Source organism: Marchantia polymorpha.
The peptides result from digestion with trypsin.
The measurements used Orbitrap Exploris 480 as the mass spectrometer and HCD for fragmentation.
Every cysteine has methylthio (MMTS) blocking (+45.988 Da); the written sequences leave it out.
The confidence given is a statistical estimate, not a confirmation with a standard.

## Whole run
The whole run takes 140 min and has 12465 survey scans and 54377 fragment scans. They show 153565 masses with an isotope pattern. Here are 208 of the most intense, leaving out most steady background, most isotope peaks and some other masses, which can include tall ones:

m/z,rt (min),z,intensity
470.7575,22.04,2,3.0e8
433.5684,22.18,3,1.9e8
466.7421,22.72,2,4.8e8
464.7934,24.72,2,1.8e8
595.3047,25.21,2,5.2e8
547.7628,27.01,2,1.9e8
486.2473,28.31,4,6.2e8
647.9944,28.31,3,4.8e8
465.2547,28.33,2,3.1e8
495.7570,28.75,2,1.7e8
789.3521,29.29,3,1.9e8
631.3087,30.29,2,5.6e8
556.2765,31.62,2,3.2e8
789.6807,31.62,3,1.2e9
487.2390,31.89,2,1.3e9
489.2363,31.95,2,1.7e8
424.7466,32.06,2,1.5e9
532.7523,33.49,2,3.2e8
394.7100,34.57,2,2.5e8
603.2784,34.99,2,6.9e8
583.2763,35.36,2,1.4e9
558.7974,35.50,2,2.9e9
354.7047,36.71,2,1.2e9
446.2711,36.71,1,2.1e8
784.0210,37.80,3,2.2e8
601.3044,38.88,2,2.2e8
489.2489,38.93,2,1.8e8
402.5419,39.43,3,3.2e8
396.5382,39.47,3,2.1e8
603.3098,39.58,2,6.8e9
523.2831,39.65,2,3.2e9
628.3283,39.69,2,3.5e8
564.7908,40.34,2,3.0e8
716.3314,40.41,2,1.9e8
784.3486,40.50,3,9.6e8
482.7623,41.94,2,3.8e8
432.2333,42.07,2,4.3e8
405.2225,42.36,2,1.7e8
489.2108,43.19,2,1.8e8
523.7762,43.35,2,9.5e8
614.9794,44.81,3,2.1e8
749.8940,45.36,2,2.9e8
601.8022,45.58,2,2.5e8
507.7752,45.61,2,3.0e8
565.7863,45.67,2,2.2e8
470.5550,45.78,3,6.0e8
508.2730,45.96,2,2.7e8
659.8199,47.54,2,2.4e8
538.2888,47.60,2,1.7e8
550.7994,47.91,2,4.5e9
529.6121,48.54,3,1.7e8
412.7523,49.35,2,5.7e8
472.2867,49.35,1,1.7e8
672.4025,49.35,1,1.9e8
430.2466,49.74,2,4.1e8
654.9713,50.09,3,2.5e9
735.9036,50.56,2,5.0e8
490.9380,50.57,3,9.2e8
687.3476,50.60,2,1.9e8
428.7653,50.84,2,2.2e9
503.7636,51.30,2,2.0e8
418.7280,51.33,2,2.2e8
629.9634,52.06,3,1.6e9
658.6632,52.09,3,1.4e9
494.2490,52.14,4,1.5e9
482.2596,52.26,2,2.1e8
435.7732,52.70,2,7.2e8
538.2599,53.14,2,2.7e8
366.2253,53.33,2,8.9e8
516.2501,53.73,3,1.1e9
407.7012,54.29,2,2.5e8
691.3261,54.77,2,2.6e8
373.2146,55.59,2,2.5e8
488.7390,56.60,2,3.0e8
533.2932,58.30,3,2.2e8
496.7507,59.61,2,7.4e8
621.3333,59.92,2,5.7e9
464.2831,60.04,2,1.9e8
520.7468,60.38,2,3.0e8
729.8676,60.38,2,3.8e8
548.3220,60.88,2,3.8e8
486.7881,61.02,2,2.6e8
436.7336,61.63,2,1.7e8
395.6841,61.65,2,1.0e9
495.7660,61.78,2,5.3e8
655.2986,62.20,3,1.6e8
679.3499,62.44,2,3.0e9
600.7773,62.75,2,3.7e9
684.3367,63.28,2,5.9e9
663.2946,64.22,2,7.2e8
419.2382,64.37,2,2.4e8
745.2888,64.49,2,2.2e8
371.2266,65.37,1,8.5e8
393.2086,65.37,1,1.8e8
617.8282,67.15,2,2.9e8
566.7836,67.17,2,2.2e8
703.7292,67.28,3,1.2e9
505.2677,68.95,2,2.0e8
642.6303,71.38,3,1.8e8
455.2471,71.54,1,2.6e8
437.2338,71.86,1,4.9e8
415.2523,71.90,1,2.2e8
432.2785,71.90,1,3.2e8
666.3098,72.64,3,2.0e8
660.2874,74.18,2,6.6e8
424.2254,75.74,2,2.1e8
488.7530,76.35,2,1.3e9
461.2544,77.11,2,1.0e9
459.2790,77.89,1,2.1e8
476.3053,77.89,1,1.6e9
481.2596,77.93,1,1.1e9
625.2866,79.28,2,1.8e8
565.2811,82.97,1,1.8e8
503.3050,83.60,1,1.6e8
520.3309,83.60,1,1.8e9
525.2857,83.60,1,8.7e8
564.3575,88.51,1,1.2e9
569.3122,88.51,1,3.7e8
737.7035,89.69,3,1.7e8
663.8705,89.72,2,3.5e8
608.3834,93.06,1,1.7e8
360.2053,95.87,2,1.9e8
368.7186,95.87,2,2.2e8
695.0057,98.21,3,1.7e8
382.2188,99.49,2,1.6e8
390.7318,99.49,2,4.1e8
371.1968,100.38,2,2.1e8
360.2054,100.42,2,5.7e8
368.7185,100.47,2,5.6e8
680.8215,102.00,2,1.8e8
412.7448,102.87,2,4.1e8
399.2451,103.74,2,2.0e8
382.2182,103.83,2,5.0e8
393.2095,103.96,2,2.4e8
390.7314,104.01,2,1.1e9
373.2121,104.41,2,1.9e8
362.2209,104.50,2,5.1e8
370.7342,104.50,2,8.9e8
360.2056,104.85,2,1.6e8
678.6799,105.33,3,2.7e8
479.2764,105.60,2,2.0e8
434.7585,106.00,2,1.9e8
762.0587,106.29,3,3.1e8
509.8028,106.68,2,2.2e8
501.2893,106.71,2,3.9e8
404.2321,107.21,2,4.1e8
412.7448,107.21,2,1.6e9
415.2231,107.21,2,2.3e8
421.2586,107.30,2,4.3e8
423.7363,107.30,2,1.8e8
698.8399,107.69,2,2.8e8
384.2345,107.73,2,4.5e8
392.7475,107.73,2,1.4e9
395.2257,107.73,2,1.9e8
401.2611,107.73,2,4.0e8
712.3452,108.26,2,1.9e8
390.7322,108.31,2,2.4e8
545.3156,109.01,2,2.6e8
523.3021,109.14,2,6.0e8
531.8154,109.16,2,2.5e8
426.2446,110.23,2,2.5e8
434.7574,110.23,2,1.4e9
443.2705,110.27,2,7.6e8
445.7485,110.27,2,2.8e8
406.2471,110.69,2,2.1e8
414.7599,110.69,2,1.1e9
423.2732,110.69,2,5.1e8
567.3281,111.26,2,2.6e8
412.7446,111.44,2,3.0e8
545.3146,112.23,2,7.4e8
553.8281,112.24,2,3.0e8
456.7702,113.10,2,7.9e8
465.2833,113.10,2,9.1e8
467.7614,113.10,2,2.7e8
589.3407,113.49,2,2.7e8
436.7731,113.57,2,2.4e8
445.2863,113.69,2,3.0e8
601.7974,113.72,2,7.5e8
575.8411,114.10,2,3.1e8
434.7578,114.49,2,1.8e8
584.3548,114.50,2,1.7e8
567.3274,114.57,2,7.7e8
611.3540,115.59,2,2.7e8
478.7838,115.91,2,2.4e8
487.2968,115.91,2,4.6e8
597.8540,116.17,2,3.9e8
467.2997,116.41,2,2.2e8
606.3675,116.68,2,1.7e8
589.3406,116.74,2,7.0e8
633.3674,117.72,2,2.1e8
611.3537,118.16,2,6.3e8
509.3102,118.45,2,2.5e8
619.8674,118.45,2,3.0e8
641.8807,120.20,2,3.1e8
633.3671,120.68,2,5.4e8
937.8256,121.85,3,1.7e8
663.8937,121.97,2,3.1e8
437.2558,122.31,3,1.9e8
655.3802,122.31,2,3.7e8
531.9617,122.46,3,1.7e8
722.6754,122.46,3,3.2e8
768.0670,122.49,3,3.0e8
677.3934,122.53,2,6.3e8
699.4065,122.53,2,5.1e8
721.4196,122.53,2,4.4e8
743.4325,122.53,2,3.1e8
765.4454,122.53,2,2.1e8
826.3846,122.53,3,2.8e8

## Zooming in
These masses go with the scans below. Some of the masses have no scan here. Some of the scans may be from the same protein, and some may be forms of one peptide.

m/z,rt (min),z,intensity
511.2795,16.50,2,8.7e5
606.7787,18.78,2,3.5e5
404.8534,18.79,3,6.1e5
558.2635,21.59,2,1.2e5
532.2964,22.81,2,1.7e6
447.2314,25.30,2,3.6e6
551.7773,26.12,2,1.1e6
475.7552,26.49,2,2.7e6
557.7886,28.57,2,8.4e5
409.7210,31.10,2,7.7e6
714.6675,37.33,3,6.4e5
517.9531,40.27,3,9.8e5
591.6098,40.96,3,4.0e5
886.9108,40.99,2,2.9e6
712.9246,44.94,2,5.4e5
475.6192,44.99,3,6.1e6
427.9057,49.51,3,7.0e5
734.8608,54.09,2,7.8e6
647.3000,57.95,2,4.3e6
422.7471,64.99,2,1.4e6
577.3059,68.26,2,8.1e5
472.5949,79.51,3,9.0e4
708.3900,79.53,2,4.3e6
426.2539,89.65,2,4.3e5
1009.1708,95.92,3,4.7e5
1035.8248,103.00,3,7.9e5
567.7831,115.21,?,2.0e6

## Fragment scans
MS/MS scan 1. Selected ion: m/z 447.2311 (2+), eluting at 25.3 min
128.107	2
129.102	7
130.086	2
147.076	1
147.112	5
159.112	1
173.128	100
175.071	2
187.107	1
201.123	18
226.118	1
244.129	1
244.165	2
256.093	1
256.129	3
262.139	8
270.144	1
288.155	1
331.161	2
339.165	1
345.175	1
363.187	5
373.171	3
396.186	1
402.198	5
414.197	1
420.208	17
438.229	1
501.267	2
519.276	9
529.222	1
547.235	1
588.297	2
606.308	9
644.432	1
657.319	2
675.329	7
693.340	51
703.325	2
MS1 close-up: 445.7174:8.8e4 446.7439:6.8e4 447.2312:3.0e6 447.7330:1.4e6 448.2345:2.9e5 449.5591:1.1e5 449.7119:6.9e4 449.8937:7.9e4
Plausible peptides:
1. SLSSVGTDK, probability 0.99
Protein: RRM domain-containing protein (AXG93_2090s1190, A0A176WAG8)
What each peak is:
147.112	y1
262.139	y2
363.187	y3
420.208	y4
519.276	y5
606.308	y6
693.340	y7
201.123	b2
288.155	b3
129.102	y1-H2O
130.086	y1-NH3
244.129	y2-H2O
345.175	y3-H2O
402.198	y4-H2O
501.267	y5-H2O
588.297	y6-H2O
675.329	y7-H2O
270.144	b3-H2O
173.128	a2
438.229	p-H2O++
147.076	internal SS-CO
159.112	internal SV-CO
175.071	internal SS
187.107	internal SV
331.161	internal SSVG
373.171	internal VGTD

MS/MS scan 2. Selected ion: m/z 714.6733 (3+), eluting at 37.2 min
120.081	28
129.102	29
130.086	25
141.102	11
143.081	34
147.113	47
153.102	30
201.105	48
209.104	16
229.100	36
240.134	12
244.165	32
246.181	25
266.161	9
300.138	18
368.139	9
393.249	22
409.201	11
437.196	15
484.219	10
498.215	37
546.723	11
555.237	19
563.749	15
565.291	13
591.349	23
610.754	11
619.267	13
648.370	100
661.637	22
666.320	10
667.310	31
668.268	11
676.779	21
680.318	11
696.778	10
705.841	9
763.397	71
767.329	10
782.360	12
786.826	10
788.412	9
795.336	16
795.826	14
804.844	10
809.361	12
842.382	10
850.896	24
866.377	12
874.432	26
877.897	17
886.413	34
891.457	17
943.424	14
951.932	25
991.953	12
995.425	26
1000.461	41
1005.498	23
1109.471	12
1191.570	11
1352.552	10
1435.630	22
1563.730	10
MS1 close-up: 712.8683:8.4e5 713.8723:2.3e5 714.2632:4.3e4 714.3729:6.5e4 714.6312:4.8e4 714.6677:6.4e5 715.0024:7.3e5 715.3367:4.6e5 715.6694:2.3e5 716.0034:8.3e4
Plausible peptides:
1. AAPMAHKDEGENQDGPTFVK, probability 0.90
Protein: RRM domain-containing protein (AXG93_2090s1190, A0A176WAG8)
What each peak is:
147.113	y1
246.181	y2
393.249	y3
591.349	y5
648.370	y6
763.397	y7
891.457	y8
1005.498	y9
1191.570	y11
1435.630	y13
1563.730	y14
782.360	y14++
850.896	y15++
886.413	y16++
951.932	y17++
1000.461	y18++
667.310	y18+++
143.081	b2
240.134	b3
129.102	y1-H2O
130.086	y1-NH3
874.432	y8-NH3
842.382	y15-NH3++
877.897	y16-NH3++
943.424	y17-NH3++
991.953	y18-NH3++
767.329	b15-H2O++
866.377	b17-H2O++
201.105	internal PM-CO
209.104	internal AH
229.100	internal PM
266.161	internal HK
300.138	internal APM
437.196	internal PMAH
565.291	internal PMAHK
680.318	internal PMAHKD
120.081	F immonium

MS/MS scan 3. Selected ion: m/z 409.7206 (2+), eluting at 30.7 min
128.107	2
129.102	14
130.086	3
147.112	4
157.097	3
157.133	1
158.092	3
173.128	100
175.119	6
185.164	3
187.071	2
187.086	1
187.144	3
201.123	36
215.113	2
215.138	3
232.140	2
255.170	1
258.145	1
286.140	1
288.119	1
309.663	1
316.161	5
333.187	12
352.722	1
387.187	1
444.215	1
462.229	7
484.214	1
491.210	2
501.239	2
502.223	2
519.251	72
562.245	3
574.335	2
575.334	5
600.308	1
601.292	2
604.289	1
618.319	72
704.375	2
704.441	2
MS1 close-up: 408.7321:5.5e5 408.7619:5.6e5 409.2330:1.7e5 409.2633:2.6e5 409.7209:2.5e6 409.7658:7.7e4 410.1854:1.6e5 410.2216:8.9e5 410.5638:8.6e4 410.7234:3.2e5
Plausible peptides:
1. SLVGETGR, probability 0.98
Protein: RRM domain-containing protein (AXG93_2090s1190, A0A176WAG8)
What each peak is:
175.119	y1
232.140	y2
333.187	y3
462.229	y4
519.251	y5
618.319	y6
309.663	y6++
201.123	b2
158.092	y1-NH3
215.113	y2-NH3
316.161	y3-NH3
444.215	y4-H2O
501.239	y5-H2O
502.223	y5-NH3
600.308	y6-H2O
601.292	y6-NH3
173.128	a2
129.102	internal VG-CO
157.097	internal VG
187.071	internal GE
286.140	internal VGE
288.119	internal GET
387.187	internal VGET

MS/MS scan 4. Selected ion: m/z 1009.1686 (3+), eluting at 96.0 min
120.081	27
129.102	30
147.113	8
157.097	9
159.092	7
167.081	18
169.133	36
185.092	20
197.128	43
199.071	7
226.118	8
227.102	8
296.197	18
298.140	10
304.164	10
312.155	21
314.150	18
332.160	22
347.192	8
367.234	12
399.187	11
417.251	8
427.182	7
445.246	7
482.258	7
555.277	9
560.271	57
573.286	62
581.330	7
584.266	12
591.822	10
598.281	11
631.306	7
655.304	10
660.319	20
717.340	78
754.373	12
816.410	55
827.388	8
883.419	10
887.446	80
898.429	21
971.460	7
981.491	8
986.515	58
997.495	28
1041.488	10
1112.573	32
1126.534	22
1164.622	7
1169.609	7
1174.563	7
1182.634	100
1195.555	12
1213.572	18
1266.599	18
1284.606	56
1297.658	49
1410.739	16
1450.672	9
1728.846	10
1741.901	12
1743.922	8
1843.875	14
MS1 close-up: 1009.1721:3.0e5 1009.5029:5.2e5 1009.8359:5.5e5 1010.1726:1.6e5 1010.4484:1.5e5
Plausible peptides:
1. DKPVDSGQAVESAPSFIDPVVAVGSPEAEK, probability 0.99
Protein: RRM domain-containing protein (AXG93_2090s1190, A0A176WAG8)
What each peak is:
147.113	y1
347.192	y3
573.286	y5
660.319	y6
717.340	y7
816.410	y8
887.446	y9
986.515	y10
1182.634	y12
591.822	y12++
1297.658	y13
1410.739	y14
1741.901	y17
555.277	b5
827.388	b8
898.429	b9
997.495	b10
1126.534	b11
1213.572	b12
1284.606	b13
1728.846	b17
1843.875	b18
129.102	y1-H2O
1164.622	y12-H2O
226.118	b2-H2O
227.102	b2-NH3
1195.555	b12-H2O
598.281	b12-H2O++
1266.599	b13-H2O
1450.672	b15-H2O
157.097	internal VG
167.081	internal PS-H2O
169.133	internal PV-CO
185.092	internal PS
197.128	internal PV
296.197	internal PVV
298.140	internal PEA
312.155	internal PVD
314.150	internal PSF-H2O
332.160	internal PSF
367.234	internal PVVA
399.187	internal PVDS
427.182	internal PEAE
445.246	internal PSFI
560.271	internal PSFID
584.266	internal PVDSGQ
120.081	F immonium

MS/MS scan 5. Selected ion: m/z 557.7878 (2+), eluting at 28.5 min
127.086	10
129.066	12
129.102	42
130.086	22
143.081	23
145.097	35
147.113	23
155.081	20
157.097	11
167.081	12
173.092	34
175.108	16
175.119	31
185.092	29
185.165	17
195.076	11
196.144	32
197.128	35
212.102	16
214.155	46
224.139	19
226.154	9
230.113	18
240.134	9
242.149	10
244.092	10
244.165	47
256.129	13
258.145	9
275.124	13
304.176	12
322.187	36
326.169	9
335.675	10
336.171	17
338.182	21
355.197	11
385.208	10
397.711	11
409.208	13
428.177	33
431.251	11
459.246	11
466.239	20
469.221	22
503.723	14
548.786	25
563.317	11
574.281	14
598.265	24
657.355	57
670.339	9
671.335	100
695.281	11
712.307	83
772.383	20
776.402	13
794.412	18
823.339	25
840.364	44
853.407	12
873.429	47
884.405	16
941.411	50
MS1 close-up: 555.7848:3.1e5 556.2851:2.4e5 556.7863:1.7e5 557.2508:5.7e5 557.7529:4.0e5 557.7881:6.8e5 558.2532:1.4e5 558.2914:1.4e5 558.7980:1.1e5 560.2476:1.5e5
Plausible peptides:
1. QLTTPSNEPK, probability 0.99
Protein: RRM domain-containing protein (AXG93_2090s1190, A0A176WAG8)
What each peak is:
147.113	y1
244.165	y2
574.281	y5
671.335	y6
336.171	y6++
772.383	y7
873.429	y8
242.149	b2
129.102	y1-H2O
130.086	y1-NH3
226.154	y2-H2O
355.197	y3-H2O
224.139	b2-H2O
326.169	b3-NH3
853.407	b8-H2O
214.155	a2
548.786	p-H2O++
428.177	internal PSNE

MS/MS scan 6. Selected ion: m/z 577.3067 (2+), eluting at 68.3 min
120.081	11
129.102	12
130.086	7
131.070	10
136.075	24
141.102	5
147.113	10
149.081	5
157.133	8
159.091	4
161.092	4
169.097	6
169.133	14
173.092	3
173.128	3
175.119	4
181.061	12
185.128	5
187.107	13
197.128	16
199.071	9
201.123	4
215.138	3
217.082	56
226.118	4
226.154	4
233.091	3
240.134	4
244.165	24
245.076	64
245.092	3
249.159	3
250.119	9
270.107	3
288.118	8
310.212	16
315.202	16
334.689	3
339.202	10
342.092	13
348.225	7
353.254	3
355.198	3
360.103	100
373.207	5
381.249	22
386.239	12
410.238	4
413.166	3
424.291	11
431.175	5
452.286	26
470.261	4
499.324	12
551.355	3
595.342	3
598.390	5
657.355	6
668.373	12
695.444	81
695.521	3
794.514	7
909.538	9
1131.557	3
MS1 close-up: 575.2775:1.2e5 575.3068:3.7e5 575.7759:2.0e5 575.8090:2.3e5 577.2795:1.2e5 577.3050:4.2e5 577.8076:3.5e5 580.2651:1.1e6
Plausible peptides:
1. DEDVPVLAAPK, probability 0.99
Protein: RRM domain-containing protein (AXG93_2090s1190, A0A176WAG8)
What each peak is:
147.113	y1
244.165	y2
315.202	y3
386.239	y4
499.324	y5
598.390	y6
695.444	y7
348.225	y7++
794.514	y8
909.538	y9
245.076	b2
360.103	b3
129.102	y1-H2O
130.086	y1-NH3
226.154	y2-H2O
342.092	b3-H2O
217.082	a2
141.102	internal AP-CO
157.133	internal LA-CO
169.097	internal AP
169.133	internal VP-CO
185.128	internal LA
197.128	internal VP
240.134	internal AAP
310.212	internal PVL
381.249	internal PVLA
452.286	internal PVLAA

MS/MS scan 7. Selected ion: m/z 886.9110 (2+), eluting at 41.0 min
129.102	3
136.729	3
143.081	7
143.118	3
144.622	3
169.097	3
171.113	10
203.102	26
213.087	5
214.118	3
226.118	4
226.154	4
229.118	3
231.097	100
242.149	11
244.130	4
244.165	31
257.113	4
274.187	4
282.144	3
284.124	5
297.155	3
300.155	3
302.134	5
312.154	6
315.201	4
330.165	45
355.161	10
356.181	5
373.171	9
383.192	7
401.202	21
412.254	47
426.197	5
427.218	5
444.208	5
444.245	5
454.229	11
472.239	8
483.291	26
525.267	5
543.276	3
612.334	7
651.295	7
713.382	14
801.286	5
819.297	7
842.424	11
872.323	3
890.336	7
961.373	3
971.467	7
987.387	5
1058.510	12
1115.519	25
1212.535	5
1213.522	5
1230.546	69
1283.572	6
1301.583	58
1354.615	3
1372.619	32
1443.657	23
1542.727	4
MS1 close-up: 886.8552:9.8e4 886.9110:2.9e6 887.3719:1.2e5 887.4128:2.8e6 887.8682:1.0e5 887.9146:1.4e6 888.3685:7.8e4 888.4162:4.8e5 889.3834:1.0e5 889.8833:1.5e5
Plausible peptides:
1. TEVAAAN(+0.98)GSEETEAPAPK, probability 0.99
Protein: RRM domain-containing protein (AXG93_2090s1190, A0A176WAG8)
What each peak is:
244.165	y2
315.201	y3
412.254	y4
483.291	y5
612.334	y6
713.382	y7
842.424	y8
971.467	y9
1115.519	y11
1230.546	y12
1301.583	y13
651.295	y13++
1372.619	y14
1443.657	y15
1542.727	y16
231.097	b2
330.165	b3
401.202	b4
472.239	b5
543.276	b6
129.102	y1-H2O
226.154	y2-H2O
1212.535	y12-H2O
1213.522	y12-NH3
1283.572	y13-H2O
1354.615	y14-H2O
213.087	b2-H2O
312.154	b3-H2O
383.192	b4-H2O
454.229	b5-H2O
525.267	b6-H2O
203.102	a2
444.245	a5
143.081	internal AA
143.118	internal VA-CO
169.097	internal AP
171.113	internal VA
214.118	internal AAA
229.118	internal EV
242.149	internal VAA
282.144	internal EVA-H2O
284.124	internal TEA-H2O
300.155	internal EVA
302.134	internal TEA

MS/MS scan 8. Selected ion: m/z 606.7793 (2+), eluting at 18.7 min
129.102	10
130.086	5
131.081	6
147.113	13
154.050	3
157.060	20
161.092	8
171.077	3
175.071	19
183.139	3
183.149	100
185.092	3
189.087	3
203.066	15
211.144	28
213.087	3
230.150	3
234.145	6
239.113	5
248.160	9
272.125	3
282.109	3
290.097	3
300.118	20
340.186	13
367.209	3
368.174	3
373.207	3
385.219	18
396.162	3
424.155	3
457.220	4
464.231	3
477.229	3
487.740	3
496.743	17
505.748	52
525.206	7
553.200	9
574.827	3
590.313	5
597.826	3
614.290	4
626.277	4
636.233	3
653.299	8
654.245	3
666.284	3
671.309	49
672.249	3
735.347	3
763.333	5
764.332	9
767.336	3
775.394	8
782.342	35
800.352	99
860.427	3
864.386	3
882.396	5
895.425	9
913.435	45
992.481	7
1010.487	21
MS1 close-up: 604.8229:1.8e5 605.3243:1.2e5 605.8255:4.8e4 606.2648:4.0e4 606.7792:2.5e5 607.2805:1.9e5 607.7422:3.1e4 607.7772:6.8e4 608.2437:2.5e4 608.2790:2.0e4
Plausible peptides:
1. SDPIEGNDHTK, probability 0.99
Protein: RRM domain-containing protein (AXG93_2090s1190, A0A176WAG8)
What each peak is:
147.113	y1
248.160	y2
385.219	y3
614.290	y5
671.309	y6
800.352	y7
913.435	y8
457.220	y8++
1010.487	y9
505.748	y9++
203.066	b2
300.118	b3
129.102	y1-H2O
130.086	y1-NH3
230.150	y2-H2O
367.209	y3-H2O
653.299	y6-H2O
782.342	y7-H2O
895.425	y8-H2O
992.481	y9-H2O
496.743	y9-H2O++
282.109	b3-H2O
525.206	b10-NH3++
175.071	a2
272.125	a3
183.149	internal PI-CO
185.092	internal DP-CO
211.144	internal PI
213.087	internal DP
239.113	internal HT
340.186	internal PIE
424.155	internal GNDH
626.277	internal PIEGND

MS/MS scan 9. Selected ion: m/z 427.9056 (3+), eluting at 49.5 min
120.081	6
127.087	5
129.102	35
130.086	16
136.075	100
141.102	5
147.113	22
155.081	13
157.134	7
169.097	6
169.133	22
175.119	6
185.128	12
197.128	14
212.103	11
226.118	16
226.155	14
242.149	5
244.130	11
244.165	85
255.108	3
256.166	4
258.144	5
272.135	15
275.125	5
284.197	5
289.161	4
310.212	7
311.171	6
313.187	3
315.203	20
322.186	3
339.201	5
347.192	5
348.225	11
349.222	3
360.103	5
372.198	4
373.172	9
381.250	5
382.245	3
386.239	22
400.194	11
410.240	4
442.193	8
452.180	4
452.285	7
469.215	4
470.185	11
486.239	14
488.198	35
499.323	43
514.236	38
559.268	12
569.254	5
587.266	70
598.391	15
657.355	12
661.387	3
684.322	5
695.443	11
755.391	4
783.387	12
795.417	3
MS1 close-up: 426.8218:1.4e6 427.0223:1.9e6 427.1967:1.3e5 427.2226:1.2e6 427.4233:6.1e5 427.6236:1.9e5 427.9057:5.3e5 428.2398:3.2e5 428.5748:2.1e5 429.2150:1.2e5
Relative to scan 6, the neutral mass is about 128.10 Da heavier. Recurring here: scan 6's y1, y2, y3, y4, y5, y6, y7 and y7++. Shifted by that mass: scan 6's b2 to 373.172 (b3 here), b3 to 488.198 (b4 here).
Plausible peptides:
1. KDEDVPVLAAPK, probability 0.99
Protein: RRM domain-containing protein (AXG93_2090s1190, A0A176WAG8)
What each peak is:
147.113	y1
244.165	y2
315.203	y3
386.239	y4
499.323	y5
598.391	y6
695.443	y7
348.225	y7++
244.130	b2
373.172	b3
488.198	b4
587.266	b5
684.322	b6
783.387	b7
129.102	y1-H2O
130.086	y1-NH3
226.155	y2-H2O
226.118	b2-H2O
470.185	b4-H2O
569.254	b5-H2O
559.268	a5
755.391	a7
141.102	internal AP-CO
157.134	internal LA-CO
169.097	internal AP
169.133	internal VP-CO
185.128	internal LA
197.128	internal VP
256.166	internal LAA
284.197	internal VLA
310.212	internal PVL
360.103	internal DED
381.250	internal PVLA
452.285	internal PVLAA
Probable second peptide in the scan: RDQNYPGAIAIHHPNVAEK, charge 5, m/z 426.82; its peaks: b2 272.135, y3 347.192, b3 400.194, b4 514.236, y6 657.355

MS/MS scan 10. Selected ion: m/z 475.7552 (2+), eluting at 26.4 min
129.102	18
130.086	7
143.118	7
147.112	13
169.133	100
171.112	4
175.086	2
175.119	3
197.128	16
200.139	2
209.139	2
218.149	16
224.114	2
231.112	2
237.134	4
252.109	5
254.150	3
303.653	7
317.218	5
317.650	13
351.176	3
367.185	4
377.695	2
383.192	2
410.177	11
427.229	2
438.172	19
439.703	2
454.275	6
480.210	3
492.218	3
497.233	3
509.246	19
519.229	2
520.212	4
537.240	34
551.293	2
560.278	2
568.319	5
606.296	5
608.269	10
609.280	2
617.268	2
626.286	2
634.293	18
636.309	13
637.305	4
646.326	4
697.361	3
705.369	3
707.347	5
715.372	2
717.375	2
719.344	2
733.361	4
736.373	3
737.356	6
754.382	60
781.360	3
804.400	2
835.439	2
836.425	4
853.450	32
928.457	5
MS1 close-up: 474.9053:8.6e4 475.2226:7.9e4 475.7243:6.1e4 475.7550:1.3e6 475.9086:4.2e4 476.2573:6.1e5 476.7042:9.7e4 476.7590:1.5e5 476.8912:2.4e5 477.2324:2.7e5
Plausible peptides:
1. PVGENHVAK, probability 0.99
Protein: RRM domain-containing protein (AXG93_2090s1190, A0A176WAG8)
What each peak is:
147.112	y1
218.149	y2
317.218	y3
454.275	y4
568.319	y5
697.361	y6
754.382	y7
377.695	y7++
853.450	y8
427.229	y8++
197.128	b2
254.150	b3
383.192	b4
497.233	b5
634.293	b6
317.650	b6++
733.361	b7
367.185	b7++
804.400	b8
129.102	y1-H2O
130.086	y1-NH3
200.139	y2-H2O
551.293	y5-NH3
736.373	y7-H2O
737.356	y7-NH3
835.439	y8-H2O
836.425	y8-NH3
480.210	b5-NH3
617.268	b6-NH3
169.133	a2
606.296	a6
705.369	a7
143.118	internal VA-CO
171.112	internal VA
209.139	internal HV-CO
224.114	internal NH-CO
237.134	internal HV
252.109	internal NH
351.176	internal NHV
438.172	internal GENH

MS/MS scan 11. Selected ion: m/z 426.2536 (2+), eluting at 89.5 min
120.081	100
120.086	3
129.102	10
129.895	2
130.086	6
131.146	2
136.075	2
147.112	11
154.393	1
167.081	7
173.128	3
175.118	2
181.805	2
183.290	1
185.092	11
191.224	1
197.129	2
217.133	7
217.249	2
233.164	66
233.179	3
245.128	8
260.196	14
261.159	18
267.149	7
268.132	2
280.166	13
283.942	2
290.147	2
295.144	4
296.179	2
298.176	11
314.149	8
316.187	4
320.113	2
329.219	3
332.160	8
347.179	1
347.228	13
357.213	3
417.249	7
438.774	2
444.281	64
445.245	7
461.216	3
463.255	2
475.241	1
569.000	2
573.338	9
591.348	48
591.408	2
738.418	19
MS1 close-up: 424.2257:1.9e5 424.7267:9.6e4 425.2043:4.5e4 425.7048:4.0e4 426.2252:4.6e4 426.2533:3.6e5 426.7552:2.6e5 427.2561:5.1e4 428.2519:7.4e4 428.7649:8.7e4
Plausible peptides:
1. LFFPSLK, probability 0.95
Protein: RRM domain-containing protein (AXG93_2090s1190, A0A176WAG8)
What each peak is:
147.112	y1
260.196	y2
347.228	y3
444.281	y4
591.348	y5
296.179	y5++
738.418	y6
261.159	b2
129.102	y1-H2O
130.086	y1-NH3
329.219	y3-H2O
573.338	y5-H2O
233.164	a2
417.249	p-H2O++
167.081	internal PS-H2O
185.092	internal PS
217.133	internal FP-CO
245.128	internal FP
267.149	internal FF-CO
280.166	internal PSL-H2O
295.144	internal FF
298.176	internal PSL
314.149	internal FPS-H2O
332.160	internal FPS
445.245	internal FPSL
120.081	F immonium

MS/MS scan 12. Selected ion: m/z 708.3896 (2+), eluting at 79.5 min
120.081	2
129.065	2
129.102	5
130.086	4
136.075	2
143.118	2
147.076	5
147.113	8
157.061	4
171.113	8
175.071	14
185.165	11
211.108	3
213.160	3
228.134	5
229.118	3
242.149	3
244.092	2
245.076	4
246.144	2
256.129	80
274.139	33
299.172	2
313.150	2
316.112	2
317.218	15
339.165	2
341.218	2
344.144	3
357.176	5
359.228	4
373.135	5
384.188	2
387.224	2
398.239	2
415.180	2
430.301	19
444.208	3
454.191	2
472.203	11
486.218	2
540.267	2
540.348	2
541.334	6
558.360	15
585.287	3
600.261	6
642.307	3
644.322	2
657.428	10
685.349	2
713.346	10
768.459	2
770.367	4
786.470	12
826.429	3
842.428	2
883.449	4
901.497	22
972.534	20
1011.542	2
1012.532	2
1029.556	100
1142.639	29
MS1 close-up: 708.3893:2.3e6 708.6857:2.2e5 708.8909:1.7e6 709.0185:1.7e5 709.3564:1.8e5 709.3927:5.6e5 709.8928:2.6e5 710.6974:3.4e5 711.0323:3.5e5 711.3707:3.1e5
Plausible peptides:
1. SSVIGADEVQIGLK, probability 0.99
Protein: RRM domain-containing protein (AXG93_2090s1190, A0A176WAG8)
What each peak is:
147.113	y1
317.218	y3
430.301	y4
558.360	y5
657.428	y6
786.470	y7
901.497	y8
972.534	y9
1029.556	y10
1142.639	y11
175.071	b2
274.139	b3
387.224	b4
129.102	y1-H2O
130.086	y1-NH3
541.334	y5-NH3
768.459	y7-H2O
1011.542	y10-H2O
1012.532	y10-NH3
157.061	b2-H2O
256.129	b3-H2O
147.076	a2
246.144	a3
359.228	a4
129.065	internal GA
143.118	internal IG-CO
171.113	internal IG
185.165	internal VI-CO
211.108	internal EV-H2O
213.160	internal VI
228.134	internal VQ
229.118	internal EV
242.149	internal QI
244.092	internal GAD
245.076	internal DE
299.172	internal QIG
316.112	internal ADE
339.165	internal EVQ-H2O
341.218	internal VQI
344.144	internal DEV
357.176	internal EVQ
373.135	internal GADE
398.239	internal VQIG
415.180	internal ADEV
472.203	internal DEVQ

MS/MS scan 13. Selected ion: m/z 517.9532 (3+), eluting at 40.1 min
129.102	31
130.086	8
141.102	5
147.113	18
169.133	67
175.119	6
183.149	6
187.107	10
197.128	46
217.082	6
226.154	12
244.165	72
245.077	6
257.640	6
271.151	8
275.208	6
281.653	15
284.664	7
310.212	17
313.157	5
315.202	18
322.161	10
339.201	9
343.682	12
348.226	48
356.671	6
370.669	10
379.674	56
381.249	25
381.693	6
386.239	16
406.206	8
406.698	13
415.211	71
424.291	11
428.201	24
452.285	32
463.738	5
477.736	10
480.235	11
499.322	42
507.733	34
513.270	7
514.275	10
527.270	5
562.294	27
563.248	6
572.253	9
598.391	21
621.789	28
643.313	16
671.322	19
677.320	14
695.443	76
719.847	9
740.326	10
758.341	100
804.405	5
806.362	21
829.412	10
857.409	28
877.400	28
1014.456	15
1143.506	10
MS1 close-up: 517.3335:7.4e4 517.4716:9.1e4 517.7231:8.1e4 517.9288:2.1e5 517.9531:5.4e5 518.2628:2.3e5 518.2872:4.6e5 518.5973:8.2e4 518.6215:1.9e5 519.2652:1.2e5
Compared with scan 9, this peptide measures about 270.14 Da heavier. Recurring here: scan 9's y1, y2, y3, y4, y5, y6, y7 and y7++. Moved by the same mass: scan 9's b2 to 514.275 (b4 here), b3 to 643.313 (b5 here), b4 to 758.341 (b6 here), b5 to 857.409 (b7 here).
Plausible peptides:
1. NRKDEDVPVLAAPK, probability 0.99
Protein: RRM domain-containing protein (AXG93_2090s1190, A0A176WAG8)
What each peak is:
147.113	y1
244.165	y2
315.202	y3
386.239	y4
499.322	y5
598.391	y6
695.443	y7
348.226	y7++
271.151	b2
514.275	b4
257.640	b4++
643.313	b5
322.161	b5++
758.341	b6
379.674	b6++
857.409	b7
477.736	b8++
527.270	b9++
129.102	y1-H2O
130.086	y1-NH3
226.154	y2-H2O
313.157	b5-H2O++
740.326	b6-H2O
370.669	b6-H2O++
829.412	a7
169.133	internal VP-CO
197.128	internal VP
217.082	internal DE-CO
245.077	internal DE
381.249	internal PVLA
452.285	internal PVLAA
Probable second peptide in the scan: LPVVEHAEDGTTQR, charge 3, m/z 517.93; its peaks: y1 175.119, b3 310.212, y5 562.294, y6 677.320, y7 806.362, y8 877.400, y9 1014.456, y10 1143.506

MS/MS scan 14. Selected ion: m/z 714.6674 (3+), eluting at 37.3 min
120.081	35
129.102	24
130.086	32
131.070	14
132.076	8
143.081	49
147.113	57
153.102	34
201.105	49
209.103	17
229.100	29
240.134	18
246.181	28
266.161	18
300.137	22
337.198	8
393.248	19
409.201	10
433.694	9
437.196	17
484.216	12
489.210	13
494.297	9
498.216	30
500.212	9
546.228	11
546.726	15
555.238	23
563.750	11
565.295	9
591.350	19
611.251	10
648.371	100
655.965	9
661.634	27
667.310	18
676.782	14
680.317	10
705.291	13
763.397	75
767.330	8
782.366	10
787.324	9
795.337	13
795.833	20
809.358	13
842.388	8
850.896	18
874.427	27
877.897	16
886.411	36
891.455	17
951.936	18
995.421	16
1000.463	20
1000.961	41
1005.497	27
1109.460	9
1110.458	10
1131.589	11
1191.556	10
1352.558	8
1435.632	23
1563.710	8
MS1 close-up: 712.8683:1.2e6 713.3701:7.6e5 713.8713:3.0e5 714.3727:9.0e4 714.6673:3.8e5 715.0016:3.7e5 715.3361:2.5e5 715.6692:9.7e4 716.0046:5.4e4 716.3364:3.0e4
Same precursor as scan 2 and at about the same time. The peaks in common include scan 2's y11, y13, y14++, y15++, y16++, y17++, y18++ and y18+++.
Plausible peptides:
1. AAPMAHKDEGENQDGPTFVK, probability 0.99
Protein: RRM domain-containing protein (AXG93_2090s1190, A0A176WAG8)
What each peak is:
147.113	y1
246.181	y2
393.248	y3
494.297	y4
591.350	y5
648.371	y6
763.397	y7
891.455	y8
1005.497	y9
1191.556	y11
1435.632	y13
782.366	y14++
850.896	y15++
886.411	y16++
951.936	y17++
1000.463	y18++
667.310	y18+++
143.081	b2
240.134	b3
129.102	y1-H2O
130.086	y1-NH3
874.427	y8-NH3
842.388	y15-NH3++
877.897	y16-NH3++
201.105	internal PM-CO
209.103	internal AH
229.100	internal PM
266.161	internal HK
300.137	internal APM
337.198	internal AHK
437.196	internal PMAH
565.295	internal PMAHK
680.317	internal PMAHKD
120.081	F immonium
1000.961	y18++ 13C

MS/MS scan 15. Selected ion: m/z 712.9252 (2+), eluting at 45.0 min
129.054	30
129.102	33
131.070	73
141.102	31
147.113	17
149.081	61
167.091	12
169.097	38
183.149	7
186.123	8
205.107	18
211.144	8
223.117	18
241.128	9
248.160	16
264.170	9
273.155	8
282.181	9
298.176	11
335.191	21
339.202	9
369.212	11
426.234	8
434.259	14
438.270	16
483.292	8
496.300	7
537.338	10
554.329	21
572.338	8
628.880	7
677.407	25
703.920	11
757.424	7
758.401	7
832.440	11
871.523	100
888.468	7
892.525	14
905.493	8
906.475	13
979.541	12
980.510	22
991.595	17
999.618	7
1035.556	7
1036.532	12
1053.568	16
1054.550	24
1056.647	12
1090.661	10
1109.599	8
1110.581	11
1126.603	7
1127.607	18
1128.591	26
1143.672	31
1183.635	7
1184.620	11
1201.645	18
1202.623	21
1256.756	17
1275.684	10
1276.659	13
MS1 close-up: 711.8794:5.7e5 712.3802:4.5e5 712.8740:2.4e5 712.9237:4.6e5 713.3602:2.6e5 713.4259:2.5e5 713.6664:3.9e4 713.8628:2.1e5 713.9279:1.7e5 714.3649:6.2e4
Plausible peptides:
1. APLSGKPVAAVVSTK, probability 0.99
Protein: RRM domain-containing protein (AXG93_2090s1190, A0A176WAG8)
What each peak is:
147.113	y1
248.160	y2
335.191	y3
434.259	y4
871.523	y9
999.618	y10
1056.647	y11
1143.672	y12
572.338	y12++
1256.756	y13
628.880	y13++
677.407	y14++
169.097	b2
282.181	b3
369.212	b4
426.234	b5
554.329	b6
892.525	b10
991.595	b11
496.300	b11++
1090.661	b12
129.102	y1-H2O
264.170	b3-H2O
141.102	a2
703.920	p-H2O++
183.149	internal PL-CO
186.123	internal GK
211.144	internal PL
273.155	internal SGK
298.176	internal PLS
339.202	internal PVAA
438.270	internal PVAAV
483.292	internal PLSGK
537.338	internal PVAAVV

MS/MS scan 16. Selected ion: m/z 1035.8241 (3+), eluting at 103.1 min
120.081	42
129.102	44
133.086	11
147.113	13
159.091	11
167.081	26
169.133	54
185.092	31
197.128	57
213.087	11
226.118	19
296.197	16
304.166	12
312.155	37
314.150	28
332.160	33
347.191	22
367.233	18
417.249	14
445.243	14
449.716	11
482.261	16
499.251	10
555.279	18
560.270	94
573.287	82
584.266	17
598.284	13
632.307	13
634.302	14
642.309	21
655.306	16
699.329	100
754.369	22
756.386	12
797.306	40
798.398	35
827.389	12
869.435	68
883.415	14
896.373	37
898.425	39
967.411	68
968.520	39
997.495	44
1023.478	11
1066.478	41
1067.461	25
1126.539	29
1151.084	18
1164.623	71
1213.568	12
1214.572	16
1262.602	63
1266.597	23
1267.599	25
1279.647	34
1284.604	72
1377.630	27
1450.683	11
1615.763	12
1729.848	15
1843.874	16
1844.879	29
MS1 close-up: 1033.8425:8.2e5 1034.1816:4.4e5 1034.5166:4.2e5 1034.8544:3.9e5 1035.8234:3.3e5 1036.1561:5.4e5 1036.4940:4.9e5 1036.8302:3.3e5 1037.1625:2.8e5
Compared with scan 4, this peptide measures about 79.97 Da heavier. The peaks in common include that scan's b10, b11, b12, b13, b18, y1, y3 and y5. Moved by the same mass: scan 4's y7 to 797.306, y8 to 896.373, y9 to 967.411, y10 to 1066.478, y12 to 1262.602.
Plausible peptides:
1. DKPVDSGQAVESAPSFIDPVVAVGS(+79.97)PEAEK, probability 0.98
Protein: RRM domain-containing protein (AXG93_2090s1190, A0A176WAG8)
What each peak is:
147.113	y1
347.191	y3
573.287	y5
797.306	y7
896.373	y8
967.411	y9
1066.478	y10
1262.602	y12
1377.630	y13
555.279	b5
642.309	b6
699.329	b7
827.389	b8
898.425	b9
449.716	b9++
997.495	b10
499.251	b10++
1126.539	b11
1213.568	b12
1284.604	b13
1615.763	b16
1843.874	b18
129.102	y1-H2O
798.398	y8-H3PO4
869.435	y9-H3PO4
1164.623	y12-H3PO4
1279.647	y13-H3PO4
226.118	b2-H2O
598.284	b12-H2O++
1266.597	b13-H2O
1450.683	b15-H2O
167.081	internal PS-H2O
169.133	internal PV-CO
185.092	internal PS
197.128	internal PV
213.087	internal DP
296.197	internal PVV
312.155	internal PVD
314.150	internal PSF-H2O
332.160	internal PSF
367.233	internal PVVA
445.243	internal PSFI
560.270	internal PSFID
584.266	internal PVDSGQ
120.081	F immonium
1214.572	b12 13C
1267.599	b13-H2O 13C
1844.879	b18 13C

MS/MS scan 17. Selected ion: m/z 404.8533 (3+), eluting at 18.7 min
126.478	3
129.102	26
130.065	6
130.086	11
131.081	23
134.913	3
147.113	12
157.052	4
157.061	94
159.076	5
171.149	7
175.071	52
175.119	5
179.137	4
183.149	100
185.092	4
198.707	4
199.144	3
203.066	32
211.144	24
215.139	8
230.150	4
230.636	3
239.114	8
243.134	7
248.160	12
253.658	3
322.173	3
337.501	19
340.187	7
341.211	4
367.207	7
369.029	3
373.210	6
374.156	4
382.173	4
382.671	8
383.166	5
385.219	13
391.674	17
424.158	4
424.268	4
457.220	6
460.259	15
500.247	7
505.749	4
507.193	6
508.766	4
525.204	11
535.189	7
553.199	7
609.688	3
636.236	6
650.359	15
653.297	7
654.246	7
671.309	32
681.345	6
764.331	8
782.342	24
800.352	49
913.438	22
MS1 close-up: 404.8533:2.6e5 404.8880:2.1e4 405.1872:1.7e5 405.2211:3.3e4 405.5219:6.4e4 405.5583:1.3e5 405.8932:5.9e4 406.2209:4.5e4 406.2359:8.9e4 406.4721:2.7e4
Same neutral mass as scan 8, at another charge and at about the same time. Recurring here: that scan's y1, y2, y3, y6, y7, y8, y8++ and y9++.
Plausible peptides:
1. SDPIEGNDHTK, probability 0.99
Protein: RRM domain-containing protein (AXG93_2090s1190, A0A176WAG8)
What each peak is:
147.113	y1
248.160	y2
385.219	y3
500.247	y4
671.309	y6
800.352	y7
913.438	y8
457.220	y8++
505.749	y9++
337.501	y9+++
203.066	b2
129.102	y1-H2O
130.086	y1-NH3
230.150	y2-H2O
367.207	y3-H2O
653.297	y6-H2O
782.342	y7-H2O
391.674	y7-H2O++
175.071	a2
340.187	internal PIE
424.158	internal GNDH

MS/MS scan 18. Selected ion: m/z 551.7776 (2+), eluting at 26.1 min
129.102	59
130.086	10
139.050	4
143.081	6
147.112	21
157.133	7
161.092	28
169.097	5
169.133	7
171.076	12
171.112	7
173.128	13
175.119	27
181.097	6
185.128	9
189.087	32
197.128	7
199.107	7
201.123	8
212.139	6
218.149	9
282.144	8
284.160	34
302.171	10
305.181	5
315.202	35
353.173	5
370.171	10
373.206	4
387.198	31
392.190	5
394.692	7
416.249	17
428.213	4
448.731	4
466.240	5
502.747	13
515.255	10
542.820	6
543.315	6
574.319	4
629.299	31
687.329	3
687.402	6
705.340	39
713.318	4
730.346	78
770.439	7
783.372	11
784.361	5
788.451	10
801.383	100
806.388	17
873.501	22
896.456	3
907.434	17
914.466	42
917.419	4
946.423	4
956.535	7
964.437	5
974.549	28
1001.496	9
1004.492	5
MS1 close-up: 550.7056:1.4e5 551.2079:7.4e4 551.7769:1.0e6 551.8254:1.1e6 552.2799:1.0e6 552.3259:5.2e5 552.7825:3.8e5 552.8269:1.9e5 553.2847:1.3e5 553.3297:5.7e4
Plausible peptides:
1. TSLATNQPDR, probability 0.99
Protein: RRM domain-containing protein (AXG93_2090s1190, A0A176WAG8)
What each peak is:
175.119	y1
387.198	y3
515.255	y4
629.299	y5
730.346	y6
801.383	y7
914.466	y8
1001.496	y9
189.087	b2
302.171	b3
373.206	b4
370.171	y3-NH3
713.318	y6-NH3
783.372	y7-H2O
784.361	y7-NH3
392.190	y7-H2O++
896.456	y8-H2O
448.731	y8-H2O++
171.076	b2-H2O
284.160	b3-H2O
161.092	a2
157.133	internal LA-CO
173.128	internal SL-CO
185.128	internal LA
201.123	internal SL
Probable second peptide in the scan: KTGSSLITPAK, charge 2, m/z 551.83; its peaks: y1 147.112, y2 218.149, y3 315.202, y4 416.249, b6 574.319, b7 687.402, b8 788.451, y9 873.501, b10 956.535, y10 974.549

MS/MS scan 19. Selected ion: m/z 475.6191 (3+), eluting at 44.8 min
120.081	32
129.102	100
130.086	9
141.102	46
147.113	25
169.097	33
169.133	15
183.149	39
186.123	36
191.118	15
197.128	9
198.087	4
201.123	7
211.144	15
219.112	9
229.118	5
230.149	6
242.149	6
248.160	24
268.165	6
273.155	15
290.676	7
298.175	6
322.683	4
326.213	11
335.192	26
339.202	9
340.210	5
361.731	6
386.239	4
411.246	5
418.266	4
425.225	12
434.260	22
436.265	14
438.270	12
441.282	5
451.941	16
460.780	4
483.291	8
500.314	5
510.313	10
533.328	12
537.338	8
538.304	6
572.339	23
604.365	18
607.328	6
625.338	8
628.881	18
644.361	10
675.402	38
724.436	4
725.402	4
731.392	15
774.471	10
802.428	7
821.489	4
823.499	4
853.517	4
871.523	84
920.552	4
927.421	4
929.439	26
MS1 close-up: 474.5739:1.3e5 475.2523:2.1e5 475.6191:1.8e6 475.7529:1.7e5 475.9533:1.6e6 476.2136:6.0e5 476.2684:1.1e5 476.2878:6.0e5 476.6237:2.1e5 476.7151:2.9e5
Same neutral mass as scan 15, in a different charge state and at about the same time. Shared peaks include scan 15's b2, y1, y2, y3, y4, y9, y12++ and y13++.
Plausible peptides:
1. APLSGKPVAAVVSTK, probability 0.99
Protein: RRM domain-containing protein (AXG93_2090s1190, A0A176WAG8)
What each peak is:
147.113	y1
248.160	y2
335.192	y3
434.260	y4
533.328	y5
604.365	y6
675.402	y7
774.471	y8
871.523	y9
436.265	y9++
500.314	y10++
572.339	y12++
628.881	y13++
451.941	y14+++
169.097	b2
821.489	b9
411.246	b9++
129.102	y1-H2O
130.086	y1-NH3
230.149	y2-H2O
853.517	y9-H2O
141.102	a2
169.133	internal PV-CO
183.149	internal PL-CO
186.123	internal GK
197.128	internal PV
201.123	internal LS
211.144	internal PL
242.149	internal VAA
268.165	internal PVA
273.155	internal SGK
298.175	internal PLS
339.202	internal PVAA
386.239	internal LSGK
438.270	internal PVAAV
483.291	internal PLSGK
537.338	internal PVAAVV
Probable second peptide in the scan: FASPETGIK, charge 2, m/z 475.25; its peaks: b2 219.112, y4 418.266, y6 644.361, y7 731.392, y8 802.428

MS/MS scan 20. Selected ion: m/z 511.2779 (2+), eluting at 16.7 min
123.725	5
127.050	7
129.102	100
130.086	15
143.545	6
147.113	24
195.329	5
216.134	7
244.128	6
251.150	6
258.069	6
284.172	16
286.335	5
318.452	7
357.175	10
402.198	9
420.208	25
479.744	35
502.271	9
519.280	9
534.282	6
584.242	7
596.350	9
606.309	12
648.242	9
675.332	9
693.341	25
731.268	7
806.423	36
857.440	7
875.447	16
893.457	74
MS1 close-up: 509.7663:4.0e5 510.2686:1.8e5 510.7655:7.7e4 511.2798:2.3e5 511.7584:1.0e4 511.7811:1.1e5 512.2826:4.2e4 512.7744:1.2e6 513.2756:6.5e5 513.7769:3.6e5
Compared with scan 1, the neutral mass is about 128.09 Da heavier. Recurring here: scan 1's y1, y4, y5, y6 and y7.
Plausible peptides:
1. KSLSSVGTDK, probability 0.99
Protein: RRM domain-containing protein (AXG93_2090s1190, A0A176WAG8)
What each peak is:
147.113	y1
420.208	y4
519.280	y5
606.309	y6
693.341	y7
806.423	y8
893.457	y9
216.134	b2
875.447	b9
129.102	y1-H2O
130.086	y1-NH3
244.128	y2-H2O
402.198	y4-H2O
675.332	y7-H2O
857.440	b9-H2O
502.271	p-H2O++

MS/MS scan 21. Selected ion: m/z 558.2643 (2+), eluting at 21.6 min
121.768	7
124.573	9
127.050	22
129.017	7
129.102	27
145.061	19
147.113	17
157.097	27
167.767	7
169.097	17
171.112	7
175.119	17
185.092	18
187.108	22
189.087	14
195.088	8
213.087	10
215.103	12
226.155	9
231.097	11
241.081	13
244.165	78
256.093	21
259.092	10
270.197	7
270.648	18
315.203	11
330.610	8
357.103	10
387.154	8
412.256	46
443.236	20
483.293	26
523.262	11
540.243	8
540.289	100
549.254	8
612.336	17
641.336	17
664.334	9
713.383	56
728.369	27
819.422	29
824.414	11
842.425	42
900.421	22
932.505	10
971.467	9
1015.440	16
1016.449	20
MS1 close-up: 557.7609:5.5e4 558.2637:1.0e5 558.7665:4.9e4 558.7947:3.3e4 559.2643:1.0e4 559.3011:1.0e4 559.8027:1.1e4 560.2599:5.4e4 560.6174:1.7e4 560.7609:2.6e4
Against scan 7, this peptide measures about 657.29 Da lighter. Shared peaks include that scan's y2, y3, y4, y5, y6, y7, y8 and y9.
Plausible peptides:
1. GSEETEAPAPK, probability 0.99
Protein: RRM domain-containing protein (AXG93_2090s1190, A0A176WAG8)
What each peak is:
147.113	y1
244.165	y2
315.203	y3
412.256	y4
483.293	y5
612.336	y6
713.383	y7
842.425	y8
971.467	y9
145.061	b2
129.102	y1-H2O
226.155	y2-H2O
824.414	y8-H2O
127.050	b2-H2O
256.093	b3-H2O
549.254	p-H2O++

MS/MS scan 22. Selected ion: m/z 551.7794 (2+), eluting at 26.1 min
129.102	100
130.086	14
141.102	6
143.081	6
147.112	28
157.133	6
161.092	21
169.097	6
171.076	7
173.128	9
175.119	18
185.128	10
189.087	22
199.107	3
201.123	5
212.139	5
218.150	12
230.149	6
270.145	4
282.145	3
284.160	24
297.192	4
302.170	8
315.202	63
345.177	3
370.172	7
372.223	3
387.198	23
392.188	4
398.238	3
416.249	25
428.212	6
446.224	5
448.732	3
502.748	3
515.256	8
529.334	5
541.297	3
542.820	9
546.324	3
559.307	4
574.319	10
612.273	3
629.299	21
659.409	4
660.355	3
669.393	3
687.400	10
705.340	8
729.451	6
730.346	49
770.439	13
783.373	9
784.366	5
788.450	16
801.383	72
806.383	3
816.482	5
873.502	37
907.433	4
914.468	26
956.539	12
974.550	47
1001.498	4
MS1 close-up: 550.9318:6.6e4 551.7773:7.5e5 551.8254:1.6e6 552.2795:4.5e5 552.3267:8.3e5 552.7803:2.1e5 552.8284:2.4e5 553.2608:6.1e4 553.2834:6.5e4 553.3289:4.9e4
The same precursor as scan 18 and at about the same time. Recurring here: scan 18's y1, y3, y4, y5, y6, y7, y8 and y9.
Plausible peptides:
1. TSLATNQPDR, probability 0.99
Protein: RRM domain-containing protein (AXG93_2090s1190, A0A176WAG8)
What each peak is:
175.119	y1
387.198	y3
515.256	y4
629.299	y5
730.346	y6
801.383	y7
914.468	y8
1001.498	y9
189.087	b2
302.170	b3
370.172	y3-NH3
612.273	y5-NH3
783.373	y7-H2O
392.188	y7-H2O++
448.732	y8-H2O++
171.076	b2-H2O
284.160	b3-H2O
161.092	a2
Probable second peptide in the scan: KTGSSLITPAK, charge 2, m/z 551.83; its peaks: y1 147.112, y2 218.150, b2 230.149, y3 315.202, y4 416.249, y5 529.334, b6 574.319, b7 687.400, y7 729.451, b8 788.450, y8 816.482, y9 873.502, b10 956.539, y10 974.550

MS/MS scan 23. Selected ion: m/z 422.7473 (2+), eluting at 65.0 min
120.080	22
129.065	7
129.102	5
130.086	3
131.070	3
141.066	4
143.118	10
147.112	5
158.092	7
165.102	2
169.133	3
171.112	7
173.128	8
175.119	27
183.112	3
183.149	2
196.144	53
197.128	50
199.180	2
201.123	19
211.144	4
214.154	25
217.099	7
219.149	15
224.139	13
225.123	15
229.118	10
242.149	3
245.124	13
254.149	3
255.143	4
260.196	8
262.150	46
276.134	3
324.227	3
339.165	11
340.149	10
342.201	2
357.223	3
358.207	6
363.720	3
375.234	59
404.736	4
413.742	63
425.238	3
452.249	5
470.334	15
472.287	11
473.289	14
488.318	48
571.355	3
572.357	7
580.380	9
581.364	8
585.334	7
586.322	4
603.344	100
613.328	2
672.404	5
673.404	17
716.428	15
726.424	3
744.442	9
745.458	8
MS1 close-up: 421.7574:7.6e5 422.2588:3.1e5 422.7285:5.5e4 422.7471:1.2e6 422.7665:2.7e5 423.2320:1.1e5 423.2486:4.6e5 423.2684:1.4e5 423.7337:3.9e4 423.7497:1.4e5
Plausible peptides:
1. QLDLLSR, probability 0.98
Protein: RRM domain-containing protein (AXG93_2090s1190, A0A176WAG8)
What each peak is:
175.119	y1
262.150	y2
375.234	y3
488.318	y4
603.344	y5
716.428	y6
242.149	b2
158.092	y1-NH3
245.124	y2-NH3
357.223	y3-H2O
358.207	y3-NH3
585.334	y5-H2O
586.322	y5-NH3
224.139	b2-H2O
225.123	b2-NH3
339.165	b3-H2O
340.149	b3-NH3
452.249	b4-H2O
214.154	a2
413.742	p-H2O++
173.128	internal LS-CO
183.112	internal LS-H2O
201.123	internal LS
229.118	internal LD
342.201	internal LDL

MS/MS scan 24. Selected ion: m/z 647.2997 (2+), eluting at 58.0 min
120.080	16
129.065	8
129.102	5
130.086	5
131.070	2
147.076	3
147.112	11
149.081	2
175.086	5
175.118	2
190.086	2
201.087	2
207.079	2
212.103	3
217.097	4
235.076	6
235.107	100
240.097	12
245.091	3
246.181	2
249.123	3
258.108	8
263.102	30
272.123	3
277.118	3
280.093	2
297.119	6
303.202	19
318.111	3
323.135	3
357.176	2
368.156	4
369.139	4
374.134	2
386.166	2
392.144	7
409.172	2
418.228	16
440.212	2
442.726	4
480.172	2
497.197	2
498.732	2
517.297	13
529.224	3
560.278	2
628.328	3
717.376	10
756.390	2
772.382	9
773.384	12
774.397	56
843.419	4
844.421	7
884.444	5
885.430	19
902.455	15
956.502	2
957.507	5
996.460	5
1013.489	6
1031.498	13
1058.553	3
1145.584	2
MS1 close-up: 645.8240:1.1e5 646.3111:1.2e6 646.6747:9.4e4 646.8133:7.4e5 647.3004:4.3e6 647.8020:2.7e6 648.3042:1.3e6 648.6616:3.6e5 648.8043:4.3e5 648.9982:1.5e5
Plausible peptides:
1. DFEQGAEVDGVK, probability 0.99
Protein: RRM domain-containing protein (AXG93_2090s1190, A0A176WAG8)
What each peak is:
147.112	y1
246.181	y2
303.202	y3
418.228	y4
517.297	y5
717.376	y7
774.397	y8
902.455	y9
1031.498	y10
263.102	b2
392.144	b3
129.102	y1-H2O
130.086	y1-NH3
628.328	y6-H2O
756.390	y8-H2O
884.444	y9-H2O
885.430	y9-NH3
442.726	y9-H2O++
1013.489	y10-H2O
245.091	b2-H2O
374.134	b3-H2O
235.107	a2
129.065	internal GA
201.087	internal AE
240.097	internal EQ-H2O
249.123	internal FE-CO
258.108	internal EQ
272.123	internal VDG
277.118	internal FE
357.176	internal GAEV
386.166	internal EQGA
120.080	F immonium

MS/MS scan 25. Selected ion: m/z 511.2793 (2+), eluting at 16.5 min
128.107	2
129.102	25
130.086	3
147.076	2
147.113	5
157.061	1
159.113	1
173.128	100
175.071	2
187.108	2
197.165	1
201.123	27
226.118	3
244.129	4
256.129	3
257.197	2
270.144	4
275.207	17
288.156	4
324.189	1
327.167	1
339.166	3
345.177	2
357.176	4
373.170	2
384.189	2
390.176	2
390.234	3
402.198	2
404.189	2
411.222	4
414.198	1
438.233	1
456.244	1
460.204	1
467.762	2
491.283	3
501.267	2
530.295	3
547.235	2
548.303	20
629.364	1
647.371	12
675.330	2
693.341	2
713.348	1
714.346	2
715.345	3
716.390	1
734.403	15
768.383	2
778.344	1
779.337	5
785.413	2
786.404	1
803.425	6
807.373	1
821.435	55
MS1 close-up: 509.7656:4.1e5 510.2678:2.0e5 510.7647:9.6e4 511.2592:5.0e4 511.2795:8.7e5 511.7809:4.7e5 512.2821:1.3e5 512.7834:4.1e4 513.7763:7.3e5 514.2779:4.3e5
Against scan 1, the neutral mass is about 128.10 Da heavier. Shared peaks include that scan's b2, b3 and y1. Shifted by that mass: that scan's y2 to 390.234 (y3 here), y3 to 491.283 (y4 here), y4 to 548.303 (y5 here), y5 to 647.371 (y6 here), y6 to 734.403 (y7 here).
Plausible peptides:
1. SLSSVGTDKK, probability 0.99
Protein: RRM domain-containing protein (AXG93_2090s1190, A0A176WAG8)
What each peak is:
147.113	y1
275.207	y2
390.234	y3
491.283	y4
548.303	y5
647.371	y6
324.189	y6++
734.403	y7
821.435	y8
411.222	y8++
467.762	y9++
201.123	b2
288.156	b3
129.102	y1-H2O
130.086	y1-NH3
257.197	y2-H2O
530.295	y5-H2O
629.364	y6-H2O
716.390	y7-H2O
803.425	y8-H2O
270.144	b3-H2O
357.176	b4-H2O
456.244	b5-H2O
173.128	a2
147.076	internal SS-CO
157.061	internal SS-H2O
159.113	internal SV-CO
175.071	internal SS
187.108	internal SV
244.129	internal DK
327.167	internal TDK-H2O
345.177	internal TDK
373.170	internal VGTD
402.198	internal GTDK

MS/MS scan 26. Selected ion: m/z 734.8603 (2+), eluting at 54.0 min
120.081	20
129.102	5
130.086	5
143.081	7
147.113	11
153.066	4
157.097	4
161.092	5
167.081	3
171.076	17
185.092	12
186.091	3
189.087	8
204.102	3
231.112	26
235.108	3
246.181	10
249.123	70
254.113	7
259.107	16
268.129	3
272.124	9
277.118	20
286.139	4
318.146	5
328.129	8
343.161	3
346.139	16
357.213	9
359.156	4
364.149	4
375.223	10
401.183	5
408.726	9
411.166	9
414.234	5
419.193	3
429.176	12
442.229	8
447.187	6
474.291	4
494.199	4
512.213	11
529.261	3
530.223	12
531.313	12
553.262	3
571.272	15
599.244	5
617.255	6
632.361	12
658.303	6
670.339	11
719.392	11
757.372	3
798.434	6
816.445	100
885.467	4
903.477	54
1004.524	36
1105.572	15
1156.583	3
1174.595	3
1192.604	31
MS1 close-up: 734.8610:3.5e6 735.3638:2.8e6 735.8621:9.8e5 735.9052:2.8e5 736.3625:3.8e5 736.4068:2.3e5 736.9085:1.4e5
Plausible peptides:
1. EFSTTSPSTGVEVK, probability 0.99
Protein: RRM domain-containing protein (AXG93_2090s1190, A0A176WAG8)
What each peak is:
147.113	y1
246.181	y2
375.223	y3
474.291	y4
531.313	y5
632.361	y6
719.392	y7
816.445	y8
408.726	y8++
903.477	y9
1004.524	y10
1105.572	y11
1192.604	y12
670.339	y13++
277.118	b2
364.149	b3
129.102	y1-H2O
130.086	y1-NH3
357.213	y3-H2O
798.434	y8-H2O
885.467	y9-H2O
1174.595	y12-H2O
259.107	b2-H2O
346.139	b3-H2O
447.187	b4-H2O
249.123	a2
157.097	internal GV
161.092	internal ST-CO
167.081	internal SP-H2O
171.076	internal ST-H2O
185.092	internal SP
189.087	internal ST
235.108	internal FS
254.113	internal SPS-H2O
268.129	internal TSP-H2O
272.124	internal SPS
286.139	internal TSP
343.161	internal PSTG
442.229	internal PSTGV
571.272	internal PSTGVE
120.081	F immonium

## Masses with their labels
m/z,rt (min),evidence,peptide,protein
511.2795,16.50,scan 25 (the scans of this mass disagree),SLSSVGTDKK,RRM domain-containing protein (A0A176WAG8)
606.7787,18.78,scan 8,SDPIEGNDHTK,RRM domain-containing protein (A0A176WAG8)
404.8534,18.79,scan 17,SDPIEGNDHTK,RRM domain-containing protein (A0A176WAG8)
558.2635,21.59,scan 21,GSEETEAPAPK,RRM domain-containing protein (A0A176WAG8)
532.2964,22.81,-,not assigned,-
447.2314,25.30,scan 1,SLSSVGTDK,RRM domain-containing protein (A0A176WAG8)
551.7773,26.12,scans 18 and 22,TSLATNQPDR,RRM domain-containing protein (A0A176WAG8)
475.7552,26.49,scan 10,PVGENHVAK,RRM domain-containing protein (A0A176WAG8)
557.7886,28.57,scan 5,QLTTPSNEPK,RRM domain-containing protein (A0A176WAG8)
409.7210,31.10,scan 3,SLVGETGR,RRM domain-containing protein (A0A176WAG8)
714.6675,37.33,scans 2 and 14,AAPMAHKDEGENQDGPTFVK,RRM domain-containing protein (A0A176WAG8)
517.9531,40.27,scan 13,NRKDEDVPVLAAPK,RRM domain-containing protein (A0A176WAG8)
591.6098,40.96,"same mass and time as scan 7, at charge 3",TEVAAAN(+0.98)GSEETEAPAPK,RRM domain-containing protein (A0A176WAG8)
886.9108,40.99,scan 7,TEVAAAN(+0.98)GSEETEAPAPK,RRM domain-containing protein (A0A176WAG8)
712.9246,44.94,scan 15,APLSGKPVAAVVSTK,RRM domain-containing protein (A0A176WAG8)
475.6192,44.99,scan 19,APLSGKPVAAVVSTK,RRM domain-containing protein (A0A176WAG8)
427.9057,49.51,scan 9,KDEDVPVLAAPK,RRM domain-containing protein (A0A176WAG8)
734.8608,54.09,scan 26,EFSTTSPSTGVEVK,RRM domain-containing protein (A0A176WAG8)
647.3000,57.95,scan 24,DFEQGAEVDGVK,RRM domain-containing protein (A0A176WAG8)
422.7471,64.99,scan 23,QLDLLSR,RRM domain-containing protein (A0A176WAG8)
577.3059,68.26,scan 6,DEDVPVLAAPK,RRM domain-containing protein (A0A176WAG8)
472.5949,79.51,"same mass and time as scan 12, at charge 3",SSVIGADEVQIGLK,RRM domain-containing protein (A0A176WAG8)
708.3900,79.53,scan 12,SSVIGADEVQIGLK,RRM domain-containing protein (A0A176WAG8)
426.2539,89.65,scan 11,LFFPSLK,RRM domain-containing protein (A0A176WAG8)
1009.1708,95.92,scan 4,DKPVDSGQAVESAPSFIDPVVAVGSPEAEK,RRM domain-containing protein (A0A176WAG8)
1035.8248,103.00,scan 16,DKPVDSGQAVESAPSFIDPVVAVGS(+79.97)PEAEK,RRM domain-containing protein (A0A176WAG8)
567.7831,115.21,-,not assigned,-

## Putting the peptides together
- Scans 1, 2, 3, 4, 5, 6, 7, 8, 9, 10, 11, 12, 13, 14, 15, 16, 17, 18, 19, 20, 21, 22, 23, 24, 25 and 26: 21 peptides of RRM domain-containing protein (AXG93_2090s1190, A0A176WAG8). These scans cover residues 114-127, 151-169, 245-251, 266-290, 448-471, 526-545, 644-658, 684-713, 737-745, 764-781, 792-799 and 837-857 of its 1027 residues.